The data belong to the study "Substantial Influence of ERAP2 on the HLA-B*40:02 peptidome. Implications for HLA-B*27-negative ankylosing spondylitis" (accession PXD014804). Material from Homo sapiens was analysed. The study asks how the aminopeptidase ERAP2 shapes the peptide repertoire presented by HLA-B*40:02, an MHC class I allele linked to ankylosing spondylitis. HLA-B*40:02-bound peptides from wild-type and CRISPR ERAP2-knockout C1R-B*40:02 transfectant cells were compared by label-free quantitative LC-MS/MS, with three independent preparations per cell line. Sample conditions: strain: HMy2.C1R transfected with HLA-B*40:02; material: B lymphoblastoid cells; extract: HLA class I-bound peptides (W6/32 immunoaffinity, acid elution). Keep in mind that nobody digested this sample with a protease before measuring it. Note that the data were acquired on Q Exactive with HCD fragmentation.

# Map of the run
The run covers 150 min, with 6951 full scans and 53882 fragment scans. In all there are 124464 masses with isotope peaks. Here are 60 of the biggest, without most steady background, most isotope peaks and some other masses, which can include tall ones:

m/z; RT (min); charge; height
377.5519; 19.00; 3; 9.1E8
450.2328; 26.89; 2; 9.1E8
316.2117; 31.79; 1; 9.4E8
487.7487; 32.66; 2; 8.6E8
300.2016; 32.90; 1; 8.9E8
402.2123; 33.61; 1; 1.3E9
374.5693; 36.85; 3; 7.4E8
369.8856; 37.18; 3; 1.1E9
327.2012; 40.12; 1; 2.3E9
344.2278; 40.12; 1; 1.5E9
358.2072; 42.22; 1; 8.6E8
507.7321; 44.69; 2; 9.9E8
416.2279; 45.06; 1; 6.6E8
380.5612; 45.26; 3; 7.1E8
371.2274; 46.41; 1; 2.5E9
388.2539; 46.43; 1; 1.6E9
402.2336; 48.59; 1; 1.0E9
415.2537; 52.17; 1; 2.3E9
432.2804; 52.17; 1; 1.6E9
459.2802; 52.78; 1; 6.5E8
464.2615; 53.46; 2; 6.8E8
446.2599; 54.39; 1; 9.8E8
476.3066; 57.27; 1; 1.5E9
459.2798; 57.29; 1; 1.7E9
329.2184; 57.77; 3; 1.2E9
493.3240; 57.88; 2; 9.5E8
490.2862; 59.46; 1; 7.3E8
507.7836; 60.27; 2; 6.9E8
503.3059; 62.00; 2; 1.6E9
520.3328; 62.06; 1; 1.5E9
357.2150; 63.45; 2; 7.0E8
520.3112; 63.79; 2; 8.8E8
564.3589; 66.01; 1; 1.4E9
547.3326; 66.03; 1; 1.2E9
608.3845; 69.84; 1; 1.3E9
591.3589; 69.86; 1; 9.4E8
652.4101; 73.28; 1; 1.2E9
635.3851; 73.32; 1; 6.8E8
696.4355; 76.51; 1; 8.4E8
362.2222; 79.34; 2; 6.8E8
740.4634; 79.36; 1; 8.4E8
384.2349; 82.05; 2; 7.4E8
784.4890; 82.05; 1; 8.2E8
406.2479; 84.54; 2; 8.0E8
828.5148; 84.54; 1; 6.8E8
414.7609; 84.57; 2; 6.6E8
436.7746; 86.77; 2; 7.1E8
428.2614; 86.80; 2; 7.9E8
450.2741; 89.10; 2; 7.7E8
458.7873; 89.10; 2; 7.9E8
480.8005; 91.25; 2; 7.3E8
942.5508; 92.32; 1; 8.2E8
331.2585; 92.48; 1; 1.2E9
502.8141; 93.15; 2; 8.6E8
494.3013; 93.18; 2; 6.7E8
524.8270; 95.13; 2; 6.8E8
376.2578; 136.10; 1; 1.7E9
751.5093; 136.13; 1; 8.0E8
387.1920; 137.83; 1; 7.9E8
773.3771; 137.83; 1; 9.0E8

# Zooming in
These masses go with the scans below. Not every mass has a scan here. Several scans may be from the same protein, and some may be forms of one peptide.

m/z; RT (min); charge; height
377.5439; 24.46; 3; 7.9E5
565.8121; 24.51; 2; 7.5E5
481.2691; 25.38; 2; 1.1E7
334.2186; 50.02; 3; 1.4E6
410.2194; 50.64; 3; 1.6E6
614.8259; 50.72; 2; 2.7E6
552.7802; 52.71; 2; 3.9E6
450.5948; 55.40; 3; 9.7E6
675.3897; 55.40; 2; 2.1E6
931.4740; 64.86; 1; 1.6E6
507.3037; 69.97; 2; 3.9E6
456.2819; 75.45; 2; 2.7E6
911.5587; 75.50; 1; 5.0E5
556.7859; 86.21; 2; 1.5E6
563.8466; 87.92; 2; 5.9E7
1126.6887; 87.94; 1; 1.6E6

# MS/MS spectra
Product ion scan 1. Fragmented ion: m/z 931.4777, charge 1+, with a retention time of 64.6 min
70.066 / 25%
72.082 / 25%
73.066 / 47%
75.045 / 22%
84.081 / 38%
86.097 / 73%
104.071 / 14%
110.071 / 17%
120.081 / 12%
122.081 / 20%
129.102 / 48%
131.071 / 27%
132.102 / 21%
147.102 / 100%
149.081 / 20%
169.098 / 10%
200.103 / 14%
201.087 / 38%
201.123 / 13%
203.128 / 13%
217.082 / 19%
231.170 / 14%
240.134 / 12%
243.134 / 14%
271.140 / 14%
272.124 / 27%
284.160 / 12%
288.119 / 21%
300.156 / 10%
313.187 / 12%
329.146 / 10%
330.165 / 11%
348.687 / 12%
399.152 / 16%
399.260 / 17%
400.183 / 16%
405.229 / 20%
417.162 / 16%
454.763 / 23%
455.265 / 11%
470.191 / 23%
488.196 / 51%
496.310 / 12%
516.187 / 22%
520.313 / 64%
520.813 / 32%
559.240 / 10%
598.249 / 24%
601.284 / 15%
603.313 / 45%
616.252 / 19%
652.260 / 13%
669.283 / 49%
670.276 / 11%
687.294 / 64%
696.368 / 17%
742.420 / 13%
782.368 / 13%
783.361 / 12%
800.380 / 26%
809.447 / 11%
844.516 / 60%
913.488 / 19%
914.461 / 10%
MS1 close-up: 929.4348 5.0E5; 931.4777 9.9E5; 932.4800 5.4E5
Marked peaks: 86.10 -> imm L/I | 687.29 -> b7 | 488.20 -> b5 | 669.28 -> b7-H2O | 272.12 -> internal AEA | 800.38 -> b8 | 598.25 -> b6-H2O | 470.19 -> b5-H2O | 132.10 -> y1 | 288.12 -> b3 | 217.08 -> b2 | 616.25 -> b6 | 417.16 -> b4 | 399.15 -> b4-H2O | 400.18 -> internal AEAQ | 271.14 -> internal AQA | 782.37 -> b8-H2O | 783.36 -> b8-NH3 | 313.19 -> internal QAL | 670.28 -> b7-NH3 | 329.15 -> internal EAQ
Best match: SEAEAQALL, fairly confident
From: Glucosidase 2 subunit beta (PRKCSH, P14314)

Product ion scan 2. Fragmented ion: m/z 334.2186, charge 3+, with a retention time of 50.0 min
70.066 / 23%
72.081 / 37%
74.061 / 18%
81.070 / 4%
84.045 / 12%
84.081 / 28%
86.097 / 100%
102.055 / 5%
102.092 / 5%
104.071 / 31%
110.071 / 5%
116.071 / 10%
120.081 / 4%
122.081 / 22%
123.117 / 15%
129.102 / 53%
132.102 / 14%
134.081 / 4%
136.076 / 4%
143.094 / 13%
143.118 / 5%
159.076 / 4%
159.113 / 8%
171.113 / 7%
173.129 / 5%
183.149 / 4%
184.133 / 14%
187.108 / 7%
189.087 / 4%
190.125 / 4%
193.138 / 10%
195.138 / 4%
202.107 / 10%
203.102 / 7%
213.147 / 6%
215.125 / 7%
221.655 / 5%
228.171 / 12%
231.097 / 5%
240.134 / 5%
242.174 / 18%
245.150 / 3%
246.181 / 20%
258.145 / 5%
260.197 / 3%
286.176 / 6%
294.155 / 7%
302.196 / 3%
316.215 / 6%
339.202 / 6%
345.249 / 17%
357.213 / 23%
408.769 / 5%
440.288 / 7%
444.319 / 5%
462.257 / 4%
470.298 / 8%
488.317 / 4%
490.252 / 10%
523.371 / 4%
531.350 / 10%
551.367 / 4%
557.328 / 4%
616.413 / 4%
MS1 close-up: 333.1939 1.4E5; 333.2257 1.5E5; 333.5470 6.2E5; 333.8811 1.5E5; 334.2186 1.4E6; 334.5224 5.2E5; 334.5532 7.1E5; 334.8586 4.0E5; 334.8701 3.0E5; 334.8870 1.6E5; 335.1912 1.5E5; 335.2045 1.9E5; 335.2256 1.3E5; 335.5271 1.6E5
Marked peaks: 86.10 -> imm L/I | 72.08 -> imm V | 84.08 -> imm K-NH3 | 357.21 -> b3 | 246.18 -> y2 | 345.25 -> y3 | 228.17 -> y2-H2O | 84.05 -> imm E-H2O | 531.35 -> y5 | 470.30 -> b4 | 286.18 -> internal SVV | 339.20 -> b3-H2O | 258.15 -> b2 | 173.13 -> y3^2 | 444.32 -> y4 | 240.13 -> b2-H2O | 102.06 -> imm E | 557.33 -> b5
Best match: KEVISVVKV, confident
From: Transcription factor IIIB 90 kDa subunit (BRF1, Q92994)

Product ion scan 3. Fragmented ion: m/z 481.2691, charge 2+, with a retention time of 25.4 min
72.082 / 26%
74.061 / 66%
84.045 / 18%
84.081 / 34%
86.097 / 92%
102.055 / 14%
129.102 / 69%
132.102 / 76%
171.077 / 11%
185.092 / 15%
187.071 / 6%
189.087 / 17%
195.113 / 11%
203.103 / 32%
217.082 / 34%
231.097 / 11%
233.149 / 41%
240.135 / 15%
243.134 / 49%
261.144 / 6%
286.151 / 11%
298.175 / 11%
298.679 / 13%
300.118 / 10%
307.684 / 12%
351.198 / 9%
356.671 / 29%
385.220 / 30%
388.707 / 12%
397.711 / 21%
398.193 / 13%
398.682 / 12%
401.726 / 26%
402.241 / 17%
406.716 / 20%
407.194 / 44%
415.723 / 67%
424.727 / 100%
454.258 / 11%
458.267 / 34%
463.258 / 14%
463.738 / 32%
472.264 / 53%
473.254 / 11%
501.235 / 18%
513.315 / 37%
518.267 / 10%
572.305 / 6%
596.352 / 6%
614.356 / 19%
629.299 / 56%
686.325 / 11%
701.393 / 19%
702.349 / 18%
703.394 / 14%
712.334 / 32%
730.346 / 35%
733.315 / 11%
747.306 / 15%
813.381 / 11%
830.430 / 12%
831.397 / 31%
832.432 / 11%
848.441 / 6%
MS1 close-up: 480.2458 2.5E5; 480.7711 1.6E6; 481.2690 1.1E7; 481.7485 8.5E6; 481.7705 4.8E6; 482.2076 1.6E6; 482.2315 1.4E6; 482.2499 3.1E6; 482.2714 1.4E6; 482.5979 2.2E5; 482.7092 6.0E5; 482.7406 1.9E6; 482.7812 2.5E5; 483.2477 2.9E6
Marked peaks: 86.10 -> imm L/I | 132.10 -> y1 | 415.72 -> b7^2 | 74.06 -> imm T | 472.26 -> parent-H2O^2 | 243.13 -> y2-H2O | 513.32 -> b4 | 84.08 -> imm K-NH3 | 385.22 -> b3 | 72.08 -> imm V | 406.72 -> b7-H2O^2 | 614.36 -> b5 | 701.39 -> b6 | 84.05 -> imm E-H2O | 102.06 -> imm E | 298.68 -> b5-H2O^2 | 830.43 -> b7 | 307.68 -> b5^2 | 286.15 -> b2 | 351.20 -> b6^2 | 261.14 -> y2 | 596.35 -> b5-H2O
Best match: REVKTSEL, confident
From: Importin-7 (IPO7, O95373)

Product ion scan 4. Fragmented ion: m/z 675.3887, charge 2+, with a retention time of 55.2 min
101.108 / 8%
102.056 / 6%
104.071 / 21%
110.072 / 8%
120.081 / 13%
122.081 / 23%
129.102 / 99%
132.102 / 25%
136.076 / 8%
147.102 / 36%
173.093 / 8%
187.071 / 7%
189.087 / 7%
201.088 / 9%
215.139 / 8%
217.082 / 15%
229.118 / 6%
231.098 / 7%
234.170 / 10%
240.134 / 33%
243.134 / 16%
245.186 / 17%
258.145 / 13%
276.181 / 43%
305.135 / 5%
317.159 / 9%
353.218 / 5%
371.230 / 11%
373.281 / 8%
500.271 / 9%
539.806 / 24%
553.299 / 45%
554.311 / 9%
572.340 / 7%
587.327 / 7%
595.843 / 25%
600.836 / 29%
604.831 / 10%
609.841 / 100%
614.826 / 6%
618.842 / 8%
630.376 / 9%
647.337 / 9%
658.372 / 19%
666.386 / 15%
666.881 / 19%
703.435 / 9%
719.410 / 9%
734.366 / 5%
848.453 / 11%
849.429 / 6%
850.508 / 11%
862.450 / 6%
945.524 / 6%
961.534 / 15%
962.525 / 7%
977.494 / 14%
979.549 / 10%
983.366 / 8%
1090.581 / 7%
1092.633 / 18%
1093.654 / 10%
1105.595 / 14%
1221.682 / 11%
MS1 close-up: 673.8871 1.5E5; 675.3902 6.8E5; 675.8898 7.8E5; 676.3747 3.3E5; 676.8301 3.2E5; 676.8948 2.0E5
Marked peaks: 609.84 -> b10^2 | 553.30 -> b9^2 | 240.13 -> b2-H2O | 600.84 -> b10-H2O^2 | 132.10 -> y1 | 666.88 -> parent-NH3^2 | 1092.63 -> y9 | 245.19 -> y2 | 243.13 -> internal EL | 666.39 -> parent-H2O^2 | 961.53 -> y8-H2O | 1105.60 -> b9 | 977.49 -> b8 | 120.08 -> imm F | 258.15 -> b2 | 371.23 -> b3 | 1221.68 -> y10 | 850.51 -> y7 | 979.55 -> y8 | 703.44 -> y6 | 647.34 -> b5 | 500.27 -> b4 | 215.14 -> internal EL-CO | 373.28 -> y3 | 101.11 -> a1 | 962.53 -> y8-NH3 | 102.06 -> imm E | 353.22 -> b3-H2O | 734.37 -> b6
Best match: KELEFSKDKIL, confident
From: ATP-dependent zinc metalloprotease YME1L1 (YME1L1, Q96TA2)

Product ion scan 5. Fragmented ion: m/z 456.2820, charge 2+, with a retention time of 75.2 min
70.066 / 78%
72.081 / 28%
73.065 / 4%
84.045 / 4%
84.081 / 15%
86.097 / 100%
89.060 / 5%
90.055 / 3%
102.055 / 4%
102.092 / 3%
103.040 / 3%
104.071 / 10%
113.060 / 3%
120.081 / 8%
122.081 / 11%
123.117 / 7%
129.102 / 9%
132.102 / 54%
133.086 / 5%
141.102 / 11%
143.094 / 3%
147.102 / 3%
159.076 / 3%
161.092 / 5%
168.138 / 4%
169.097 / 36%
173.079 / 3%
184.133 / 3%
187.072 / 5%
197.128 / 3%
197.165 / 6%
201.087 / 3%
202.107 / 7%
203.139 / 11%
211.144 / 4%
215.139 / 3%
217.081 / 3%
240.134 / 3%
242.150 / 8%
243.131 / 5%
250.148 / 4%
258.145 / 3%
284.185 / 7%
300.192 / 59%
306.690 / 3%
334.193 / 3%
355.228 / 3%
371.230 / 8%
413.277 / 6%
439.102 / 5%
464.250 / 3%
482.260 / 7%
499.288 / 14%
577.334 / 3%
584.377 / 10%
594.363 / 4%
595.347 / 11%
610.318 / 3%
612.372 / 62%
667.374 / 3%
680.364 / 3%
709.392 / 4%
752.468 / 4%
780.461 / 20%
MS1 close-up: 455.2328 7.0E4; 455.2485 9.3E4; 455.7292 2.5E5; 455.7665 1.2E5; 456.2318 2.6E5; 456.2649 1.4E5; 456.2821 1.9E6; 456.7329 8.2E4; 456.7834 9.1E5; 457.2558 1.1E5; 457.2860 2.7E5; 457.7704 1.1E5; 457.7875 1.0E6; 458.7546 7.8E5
Marked peaks: 86.10 -> imm L/I | 70.07 -> imm P | 612.37 -> b5 | 300.19 -> y3 | 132.10 -> y1 | 169.10 -> internal PA | 780.46 -> b7 | 84.08 -> imm K-NH3 | 499.29 -> b4 | 141.10 -> internal PA-CO | 595.35 -> b5-NH3 | 203.14 -> y2 | 584.38 -> a5 | 371.23 -> b3 | 242.15 -> internal LQ | 482.26 -> b4-NH3 | 413.28 -> y4 | 102.06 -> imm E | 211.14 -> internal IP | 250.15 -> b4^2 | 752.47 -> a7 | 594.36 -> b5-H2O | 84.05 -> imm E-H2O | 258.15 -> b2 | 240.13 -> b2-H2O | 306.69 -> b5^2
Best match: KELQIPAL, confident
From: Shugoshin 2 (SGO2, Q562F6)

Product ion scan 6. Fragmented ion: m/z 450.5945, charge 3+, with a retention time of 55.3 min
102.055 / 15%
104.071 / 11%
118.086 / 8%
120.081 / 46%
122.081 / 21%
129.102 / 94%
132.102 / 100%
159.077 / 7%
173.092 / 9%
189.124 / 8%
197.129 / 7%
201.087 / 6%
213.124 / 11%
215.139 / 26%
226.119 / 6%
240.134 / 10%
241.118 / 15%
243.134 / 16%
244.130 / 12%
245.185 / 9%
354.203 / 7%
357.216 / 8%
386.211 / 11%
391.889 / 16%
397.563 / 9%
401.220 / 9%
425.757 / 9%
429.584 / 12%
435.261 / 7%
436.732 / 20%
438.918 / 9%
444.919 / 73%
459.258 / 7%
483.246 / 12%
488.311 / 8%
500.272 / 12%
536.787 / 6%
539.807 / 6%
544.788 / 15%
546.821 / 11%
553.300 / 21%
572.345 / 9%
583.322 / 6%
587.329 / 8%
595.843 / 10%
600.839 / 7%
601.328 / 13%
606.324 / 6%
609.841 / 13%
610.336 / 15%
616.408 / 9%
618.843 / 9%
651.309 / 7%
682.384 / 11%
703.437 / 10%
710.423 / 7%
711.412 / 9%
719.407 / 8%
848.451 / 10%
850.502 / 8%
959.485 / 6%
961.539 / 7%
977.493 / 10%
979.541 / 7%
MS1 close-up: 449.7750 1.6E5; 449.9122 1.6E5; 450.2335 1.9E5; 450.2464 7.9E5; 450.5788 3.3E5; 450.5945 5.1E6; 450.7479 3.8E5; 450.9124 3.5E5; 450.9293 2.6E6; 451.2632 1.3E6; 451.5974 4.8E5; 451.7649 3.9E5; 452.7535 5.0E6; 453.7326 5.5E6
Same neutral mass as scan 4, at another charge and at about the same time. Shared peaks include that scan's b8, b9^2, b10^2, y1, y2, y6, y7 and y8.
Marked peaks: 132.10 -> y1 | 444.92 -> parent-NH3^3 | 120.08 -> imm F | 215.14 -> internal EL-CO | 553.30 -> b9^2 | 243.13 -> internal EL | 241.12 -> b2-NH3 | 544.79 -> b9-NH3^2 | 102.06 -> imm E | 609.84 -> b10^2 | 601.33 -> b10-NH3^2 | 500.27 -> b4 | 483.25 -> b4-NH3 | 244.13 -> internal KD | 546.82 -> y9^2 | 240.13 -> b2-H2O | 977.49 -> b8 | 703.44 -> y6 | 245.19 -> y2 | 425.76 -> y7^2 | 616.41 -> y5 | 357.22 -> internal DKI | 488.31 -> y4 | 850.50 -> y7 | 459.26 -> internal SKDK | 979.54 -> y8 | 600.84 -> b10-H2O^2 | 961.54 -> y8-H2O | 354.20 -> b3-NH3 | 959.49 -> b8-H2O
Best match: KELEFSKDKIL, confident
From: ATP-dependent zinc metalloprotease YME1L1 (YME1L1, Q96TA2)

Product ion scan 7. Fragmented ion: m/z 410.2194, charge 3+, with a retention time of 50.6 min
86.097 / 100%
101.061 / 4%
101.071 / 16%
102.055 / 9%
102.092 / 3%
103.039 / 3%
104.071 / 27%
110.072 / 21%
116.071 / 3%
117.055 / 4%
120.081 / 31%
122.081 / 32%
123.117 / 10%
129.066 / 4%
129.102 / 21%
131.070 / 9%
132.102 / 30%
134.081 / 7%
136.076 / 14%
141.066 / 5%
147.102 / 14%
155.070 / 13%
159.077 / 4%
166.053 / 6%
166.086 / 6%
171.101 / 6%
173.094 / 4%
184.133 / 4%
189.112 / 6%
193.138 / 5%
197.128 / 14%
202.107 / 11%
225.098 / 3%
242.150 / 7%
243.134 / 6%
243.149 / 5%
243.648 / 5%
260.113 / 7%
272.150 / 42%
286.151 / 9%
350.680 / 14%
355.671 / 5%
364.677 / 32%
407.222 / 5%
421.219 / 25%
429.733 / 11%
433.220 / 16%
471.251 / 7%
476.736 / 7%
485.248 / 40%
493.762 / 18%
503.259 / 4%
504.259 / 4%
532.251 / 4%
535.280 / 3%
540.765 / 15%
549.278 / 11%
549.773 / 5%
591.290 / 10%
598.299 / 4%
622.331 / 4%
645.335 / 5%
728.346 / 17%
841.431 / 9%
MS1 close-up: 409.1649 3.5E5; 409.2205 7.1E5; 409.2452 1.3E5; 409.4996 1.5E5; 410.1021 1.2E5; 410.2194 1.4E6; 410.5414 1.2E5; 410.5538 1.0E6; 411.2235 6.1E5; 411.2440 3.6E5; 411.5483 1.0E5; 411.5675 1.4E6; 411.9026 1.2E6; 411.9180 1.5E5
Marked peaks: 86.10 -> imm L/I | 485.25 -> b8^2 | 364.68 -> b6^2 | 120.08 -> imm F | 132.10 -> y1 | 421.22 -> b7^2 | 110.07 -> imm H | 728.35 -> b6 | 101.07 -> imm Q | 433.22 -> b3 | 540.77 -> b9-NH3^2 | 549.28 -> b9^2 | 591.29 -> b5 | 286.15 -> b2 | 102.06 -> imm E | 841.43 -> b7 | 476.74 -> b8-NH3^2 | 242.15 -> y2-H2O | 243.13 -> y2-NH3 | 355.67 -> b6-H2O^2 | 141.07 -> internal AS-H2O | 159.08 -> internal AS | 504.26 -> b4 | 225.10 -> internal SH
Best match: REFASHLQQL, confident
From: Nuclear mitotic apparatus protein 1 (NUMA1, Q14980)

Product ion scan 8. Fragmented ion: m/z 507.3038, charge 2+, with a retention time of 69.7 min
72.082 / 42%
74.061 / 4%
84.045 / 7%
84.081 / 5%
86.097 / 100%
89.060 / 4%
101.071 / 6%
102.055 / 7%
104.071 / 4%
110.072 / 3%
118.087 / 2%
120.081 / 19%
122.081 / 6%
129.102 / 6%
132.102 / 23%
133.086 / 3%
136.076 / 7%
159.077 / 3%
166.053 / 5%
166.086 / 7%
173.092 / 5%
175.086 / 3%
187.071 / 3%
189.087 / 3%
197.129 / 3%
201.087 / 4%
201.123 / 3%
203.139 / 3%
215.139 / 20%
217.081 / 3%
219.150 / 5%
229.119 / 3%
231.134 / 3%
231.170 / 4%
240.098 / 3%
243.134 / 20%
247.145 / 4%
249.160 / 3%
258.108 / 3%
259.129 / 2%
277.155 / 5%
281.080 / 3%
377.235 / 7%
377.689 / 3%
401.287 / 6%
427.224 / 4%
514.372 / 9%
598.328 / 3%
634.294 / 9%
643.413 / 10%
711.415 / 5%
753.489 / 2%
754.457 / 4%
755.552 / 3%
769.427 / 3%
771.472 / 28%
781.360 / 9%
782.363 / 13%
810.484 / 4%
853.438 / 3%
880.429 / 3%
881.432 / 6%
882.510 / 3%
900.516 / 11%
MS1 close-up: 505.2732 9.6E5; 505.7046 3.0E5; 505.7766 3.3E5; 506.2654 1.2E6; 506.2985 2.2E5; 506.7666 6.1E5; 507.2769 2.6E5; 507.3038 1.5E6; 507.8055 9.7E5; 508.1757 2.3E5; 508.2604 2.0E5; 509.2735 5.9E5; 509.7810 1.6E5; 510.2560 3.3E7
Marked peaks: 86.10 -> imm L/I | 771.47 -> y6 | 132.10 -> y1 | 243.13 -> b2 | 215.14 -> a2 | 900.52 -> y7 | 643.41 -> y5 | 514.37 -> y4 | 102.06 -> imm E | 84.05 -> imm E-H2O | 377.24 -> y6-H2O^2 | 401.29 -> y3 | 101.07 -> imm Q | 769.43 -> b6 | 882.51 -> b7 | 240.10 -> internal EQ-H2O | 258.11 -> internal EQ
Best match: IEQEIRIL, confident
From: ATP-dependent zinc metalloprotease YME1L1 (YME1L1, Q96TA2)

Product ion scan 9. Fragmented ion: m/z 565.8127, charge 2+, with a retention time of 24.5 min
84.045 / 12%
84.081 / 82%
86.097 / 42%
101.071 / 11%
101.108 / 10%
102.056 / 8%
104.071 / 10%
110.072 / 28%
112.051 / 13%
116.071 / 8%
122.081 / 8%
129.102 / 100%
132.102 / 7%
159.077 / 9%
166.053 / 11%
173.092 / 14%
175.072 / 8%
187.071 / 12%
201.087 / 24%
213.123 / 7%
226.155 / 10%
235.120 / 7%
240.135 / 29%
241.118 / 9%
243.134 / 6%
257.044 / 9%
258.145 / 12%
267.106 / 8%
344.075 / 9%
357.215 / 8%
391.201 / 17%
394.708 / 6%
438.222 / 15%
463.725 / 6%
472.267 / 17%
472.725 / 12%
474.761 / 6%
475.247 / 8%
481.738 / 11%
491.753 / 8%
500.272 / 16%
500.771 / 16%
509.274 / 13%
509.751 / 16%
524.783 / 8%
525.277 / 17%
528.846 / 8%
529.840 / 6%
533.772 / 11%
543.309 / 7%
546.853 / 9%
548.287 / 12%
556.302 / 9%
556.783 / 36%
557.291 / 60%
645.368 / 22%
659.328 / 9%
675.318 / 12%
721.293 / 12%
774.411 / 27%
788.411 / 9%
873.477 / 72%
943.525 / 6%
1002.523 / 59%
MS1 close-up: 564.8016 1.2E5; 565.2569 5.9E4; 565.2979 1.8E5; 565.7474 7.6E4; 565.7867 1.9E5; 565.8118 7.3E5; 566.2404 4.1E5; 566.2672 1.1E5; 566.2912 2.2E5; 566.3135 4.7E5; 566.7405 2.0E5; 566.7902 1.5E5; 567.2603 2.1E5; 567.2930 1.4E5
Marked peaks: 84.08 -> imm K-NH3 | 873.48 -> y7 | 1002.52 -> y8 | 86.10 -> imm L/I | 240.14 -> b2-H2O | 774.41 -> y6 | 645.37 -> y5 | 258.15 -> b2 | 84.05 -> imm E-H2O | 101.07 -> imm Q | 101.11 -> a1 | 241.12 -> b2-NH3 | 357.22 -> b3 | 102.06 -> imm E | 491.75 -> b8-NH3^2 | 132.10 -> y1 | 235.12 -> b4-NH3^2 | 243.13 -> y2-NH3
Best match: KEVETRQQL, confident
From: Spindle and centriole-associated protein 1 (SPICE1, Q8N0Z3)

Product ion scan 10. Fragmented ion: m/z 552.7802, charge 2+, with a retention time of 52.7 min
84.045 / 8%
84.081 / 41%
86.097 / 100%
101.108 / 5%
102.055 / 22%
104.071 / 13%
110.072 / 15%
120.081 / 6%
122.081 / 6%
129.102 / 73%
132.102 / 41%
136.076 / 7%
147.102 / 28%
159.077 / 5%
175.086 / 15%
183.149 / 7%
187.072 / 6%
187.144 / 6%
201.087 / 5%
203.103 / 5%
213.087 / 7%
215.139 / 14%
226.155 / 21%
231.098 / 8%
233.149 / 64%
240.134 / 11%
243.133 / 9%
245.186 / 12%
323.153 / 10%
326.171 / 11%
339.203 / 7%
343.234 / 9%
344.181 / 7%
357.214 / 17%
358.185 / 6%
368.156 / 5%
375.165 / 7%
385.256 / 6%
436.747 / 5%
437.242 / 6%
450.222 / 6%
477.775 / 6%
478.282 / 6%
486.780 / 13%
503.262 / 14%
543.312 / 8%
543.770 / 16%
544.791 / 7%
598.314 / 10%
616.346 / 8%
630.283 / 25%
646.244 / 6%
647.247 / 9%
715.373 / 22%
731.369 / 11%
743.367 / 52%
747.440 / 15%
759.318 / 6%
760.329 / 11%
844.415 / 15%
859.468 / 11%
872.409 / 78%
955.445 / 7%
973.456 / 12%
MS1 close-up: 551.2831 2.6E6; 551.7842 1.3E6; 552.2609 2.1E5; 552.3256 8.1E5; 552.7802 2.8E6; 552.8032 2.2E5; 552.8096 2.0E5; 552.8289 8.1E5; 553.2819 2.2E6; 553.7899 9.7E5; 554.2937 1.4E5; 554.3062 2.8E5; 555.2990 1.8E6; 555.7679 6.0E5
Marked peaks: 86.10 -> imm L/I | 872.41 -> b8 | 233.15 -> y2 | 743.37 -> b7 | 132.10 -> y1 | 630.28 -> b6 | 102.06 -> imm E | 715.37 -> a7 | 543.77 -> parent-H2O^2 | 844.42 -> a8 | 215.14 -> y2-H2O | 973.46 -> b9 | 243.13 -> internal LE | 84.05 -> imm E-H2O | 231.10 -> internal ET | 213.09 -> internal ET-H2O | 955.45 -> b9-H2O | 344.18 -> y3-H2O | 203.10 -> internal ET-CO | 201.09 -> b2 | 159.08 -> internal SA
Best match: AERDSALETL, fairly confident
From: Nuclear mitotic apparatus protein 1 (NUMA1, Q14980)

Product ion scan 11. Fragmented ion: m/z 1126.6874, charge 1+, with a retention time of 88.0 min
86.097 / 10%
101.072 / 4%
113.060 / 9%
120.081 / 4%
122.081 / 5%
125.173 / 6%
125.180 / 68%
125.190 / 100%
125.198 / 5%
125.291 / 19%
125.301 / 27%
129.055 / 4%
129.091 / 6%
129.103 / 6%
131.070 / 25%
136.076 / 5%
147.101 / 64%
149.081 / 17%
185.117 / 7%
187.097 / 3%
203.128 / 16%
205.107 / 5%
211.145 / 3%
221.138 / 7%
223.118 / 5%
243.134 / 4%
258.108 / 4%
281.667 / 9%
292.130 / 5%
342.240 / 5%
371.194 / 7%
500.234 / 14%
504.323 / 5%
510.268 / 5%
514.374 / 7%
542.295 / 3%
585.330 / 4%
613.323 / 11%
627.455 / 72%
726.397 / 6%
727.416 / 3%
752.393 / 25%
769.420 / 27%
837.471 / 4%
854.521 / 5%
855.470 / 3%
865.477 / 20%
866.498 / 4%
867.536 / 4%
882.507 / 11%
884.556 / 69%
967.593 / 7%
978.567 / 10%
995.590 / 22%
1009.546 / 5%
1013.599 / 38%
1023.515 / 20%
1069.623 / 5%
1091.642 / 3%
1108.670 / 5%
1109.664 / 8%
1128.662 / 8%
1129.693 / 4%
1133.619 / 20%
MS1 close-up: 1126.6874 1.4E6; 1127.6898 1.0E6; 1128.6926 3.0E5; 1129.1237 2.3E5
Compared with scan 8, this peptide measures about 113.09 Da heavier. Recurring here: that scan's b2, b6 and b7. Shifted by that mass: scan 8's y3 to 514.37 (y4 here), y4 to 627.46 (y5 here), y6 to 884.56 (y7 here), y7 to 1013.60 (y8 here).
Marked peaks: 627.46 -> y5 | 884.56 -> y7 | 1013.60 -> y8 | 769.42 -> b6 | 752.39 -> b6-NH3 | 995.59 -> b8 | 865.48 -> b7-NH3 | 500.23 -> b4 | 613.32 -> b5 | 882.51 -> b7 | 86.10 -> imm L/I | 978.57 -> b8-NH3 | 1109.66 -> parent-NH3 | 514.37 -> y4 | 371.19 -> b3 | 967.59 -> a8 | 1108.67 -> parent-H2O | 867.54 -> y7-NH3 | 243.13 -> b2 | 101.07 -> imm Q | 585.33 -> a5
Best match: IEQEIRILL, confident
From: ATP-dependent zinc metalloprotease YME1L1 (YME1L1, Q96TA2)

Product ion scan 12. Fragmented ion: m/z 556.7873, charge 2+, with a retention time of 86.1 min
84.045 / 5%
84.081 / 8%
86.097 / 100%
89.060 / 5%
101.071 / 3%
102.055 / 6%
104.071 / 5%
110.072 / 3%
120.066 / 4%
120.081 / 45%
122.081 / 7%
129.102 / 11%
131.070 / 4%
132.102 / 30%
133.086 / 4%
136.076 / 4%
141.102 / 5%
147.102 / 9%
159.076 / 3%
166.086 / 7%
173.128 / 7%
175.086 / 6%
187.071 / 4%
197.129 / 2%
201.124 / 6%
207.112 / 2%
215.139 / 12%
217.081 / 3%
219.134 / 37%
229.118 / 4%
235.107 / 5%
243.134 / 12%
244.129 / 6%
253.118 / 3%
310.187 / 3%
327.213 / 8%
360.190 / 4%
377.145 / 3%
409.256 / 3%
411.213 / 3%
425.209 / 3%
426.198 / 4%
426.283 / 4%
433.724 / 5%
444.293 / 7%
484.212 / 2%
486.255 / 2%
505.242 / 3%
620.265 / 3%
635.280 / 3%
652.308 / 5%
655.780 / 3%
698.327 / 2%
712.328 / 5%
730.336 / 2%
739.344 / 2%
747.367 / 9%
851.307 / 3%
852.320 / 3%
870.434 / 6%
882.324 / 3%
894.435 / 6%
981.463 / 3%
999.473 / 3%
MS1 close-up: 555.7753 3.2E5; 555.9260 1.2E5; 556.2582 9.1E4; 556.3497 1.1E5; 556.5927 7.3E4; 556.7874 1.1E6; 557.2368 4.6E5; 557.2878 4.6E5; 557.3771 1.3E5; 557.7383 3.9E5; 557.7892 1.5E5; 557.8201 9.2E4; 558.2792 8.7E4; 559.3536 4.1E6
Marked peaks: 86.10 -> imm L/I | 120.08 -> imm F | 219.13 -> y2 | 132.10 -> y1 | 215.14 -> a2 | 243.13 -> b2 | 747.37 -> b6 | 84.08 -> imm K-NH3 | 870.43 -> y7 | 201.12 -> y2-H2O | 244.13 -> internal KD | 102.06 -> imm E | 894.44 -> b7 | 84.05 -> imm E-H2O | 235.11 -> internal FS | 377.15 -> internal DNF | 981.46 -> b8 | 505.24 -> internal KDNF | 999.47 -> y8 | 486.26 -> b4 | 207.11 -> internal FS-CO | 730.34 -> b6-NH3
Best match: LEKDNFFSL, confident
From: Shugoshin 2 (SGO2, Q562F6)

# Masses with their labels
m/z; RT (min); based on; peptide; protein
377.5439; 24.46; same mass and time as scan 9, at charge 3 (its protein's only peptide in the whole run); KEVETRQQL; SPICE1 (rests on one peptide)
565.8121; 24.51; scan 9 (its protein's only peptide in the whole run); KEVETRQQL; SPICE1 (rests on one peptide)
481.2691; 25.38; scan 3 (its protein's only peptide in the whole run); REVKTSEL; IPO7 (rests on one peptide)
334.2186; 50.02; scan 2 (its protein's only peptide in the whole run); KEVISVVKV; BRF1 (rests on one peptide)
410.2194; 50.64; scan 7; REFASHLQQL; NUMA1
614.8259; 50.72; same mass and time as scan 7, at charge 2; REFASHLQQL; NUMA1
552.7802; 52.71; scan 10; AERDSALETL; NUMA1
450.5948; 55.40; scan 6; KELEFSKDKIL; YME1L1
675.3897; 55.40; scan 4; KELEFSKDKIL; YME1L1
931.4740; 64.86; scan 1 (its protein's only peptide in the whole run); SEAEAQALL; PRKCSH (rests on one peptide)
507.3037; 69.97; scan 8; IEQEIRIL; YME1L1
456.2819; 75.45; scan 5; KELQIPAL; SGO2
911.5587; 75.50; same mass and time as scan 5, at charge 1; KELQIPAL; SGO2
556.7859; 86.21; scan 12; LEKDNFFSL; SGO2
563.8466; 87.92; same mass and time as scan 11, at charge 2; IEQEIRILL; YME1L1
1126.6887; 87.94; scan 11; IEQEIRILL; YME1L1

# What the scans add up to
- Scans 4, 6, 8 and 11: 3 peptides of ATP-dependent zinc metalloprotease YME1L1 (YME1L1, Q96TA2). These scans cover residues 568-578 and 717-725 of its 773 residues.
- Scans 5 and 12: 2 peptides of Shugoshin 2 (SGO2, Q562F6). These scans cover residues 665-672 and 836-844 of its 1265 residues.
- Scans 7 and 10: 2 peptides of Nuclear mitotic apparatus protein 1 (NUMA1, Q14980). These scans cover residues 328-337 and 1158-1167 of its 2115 residues.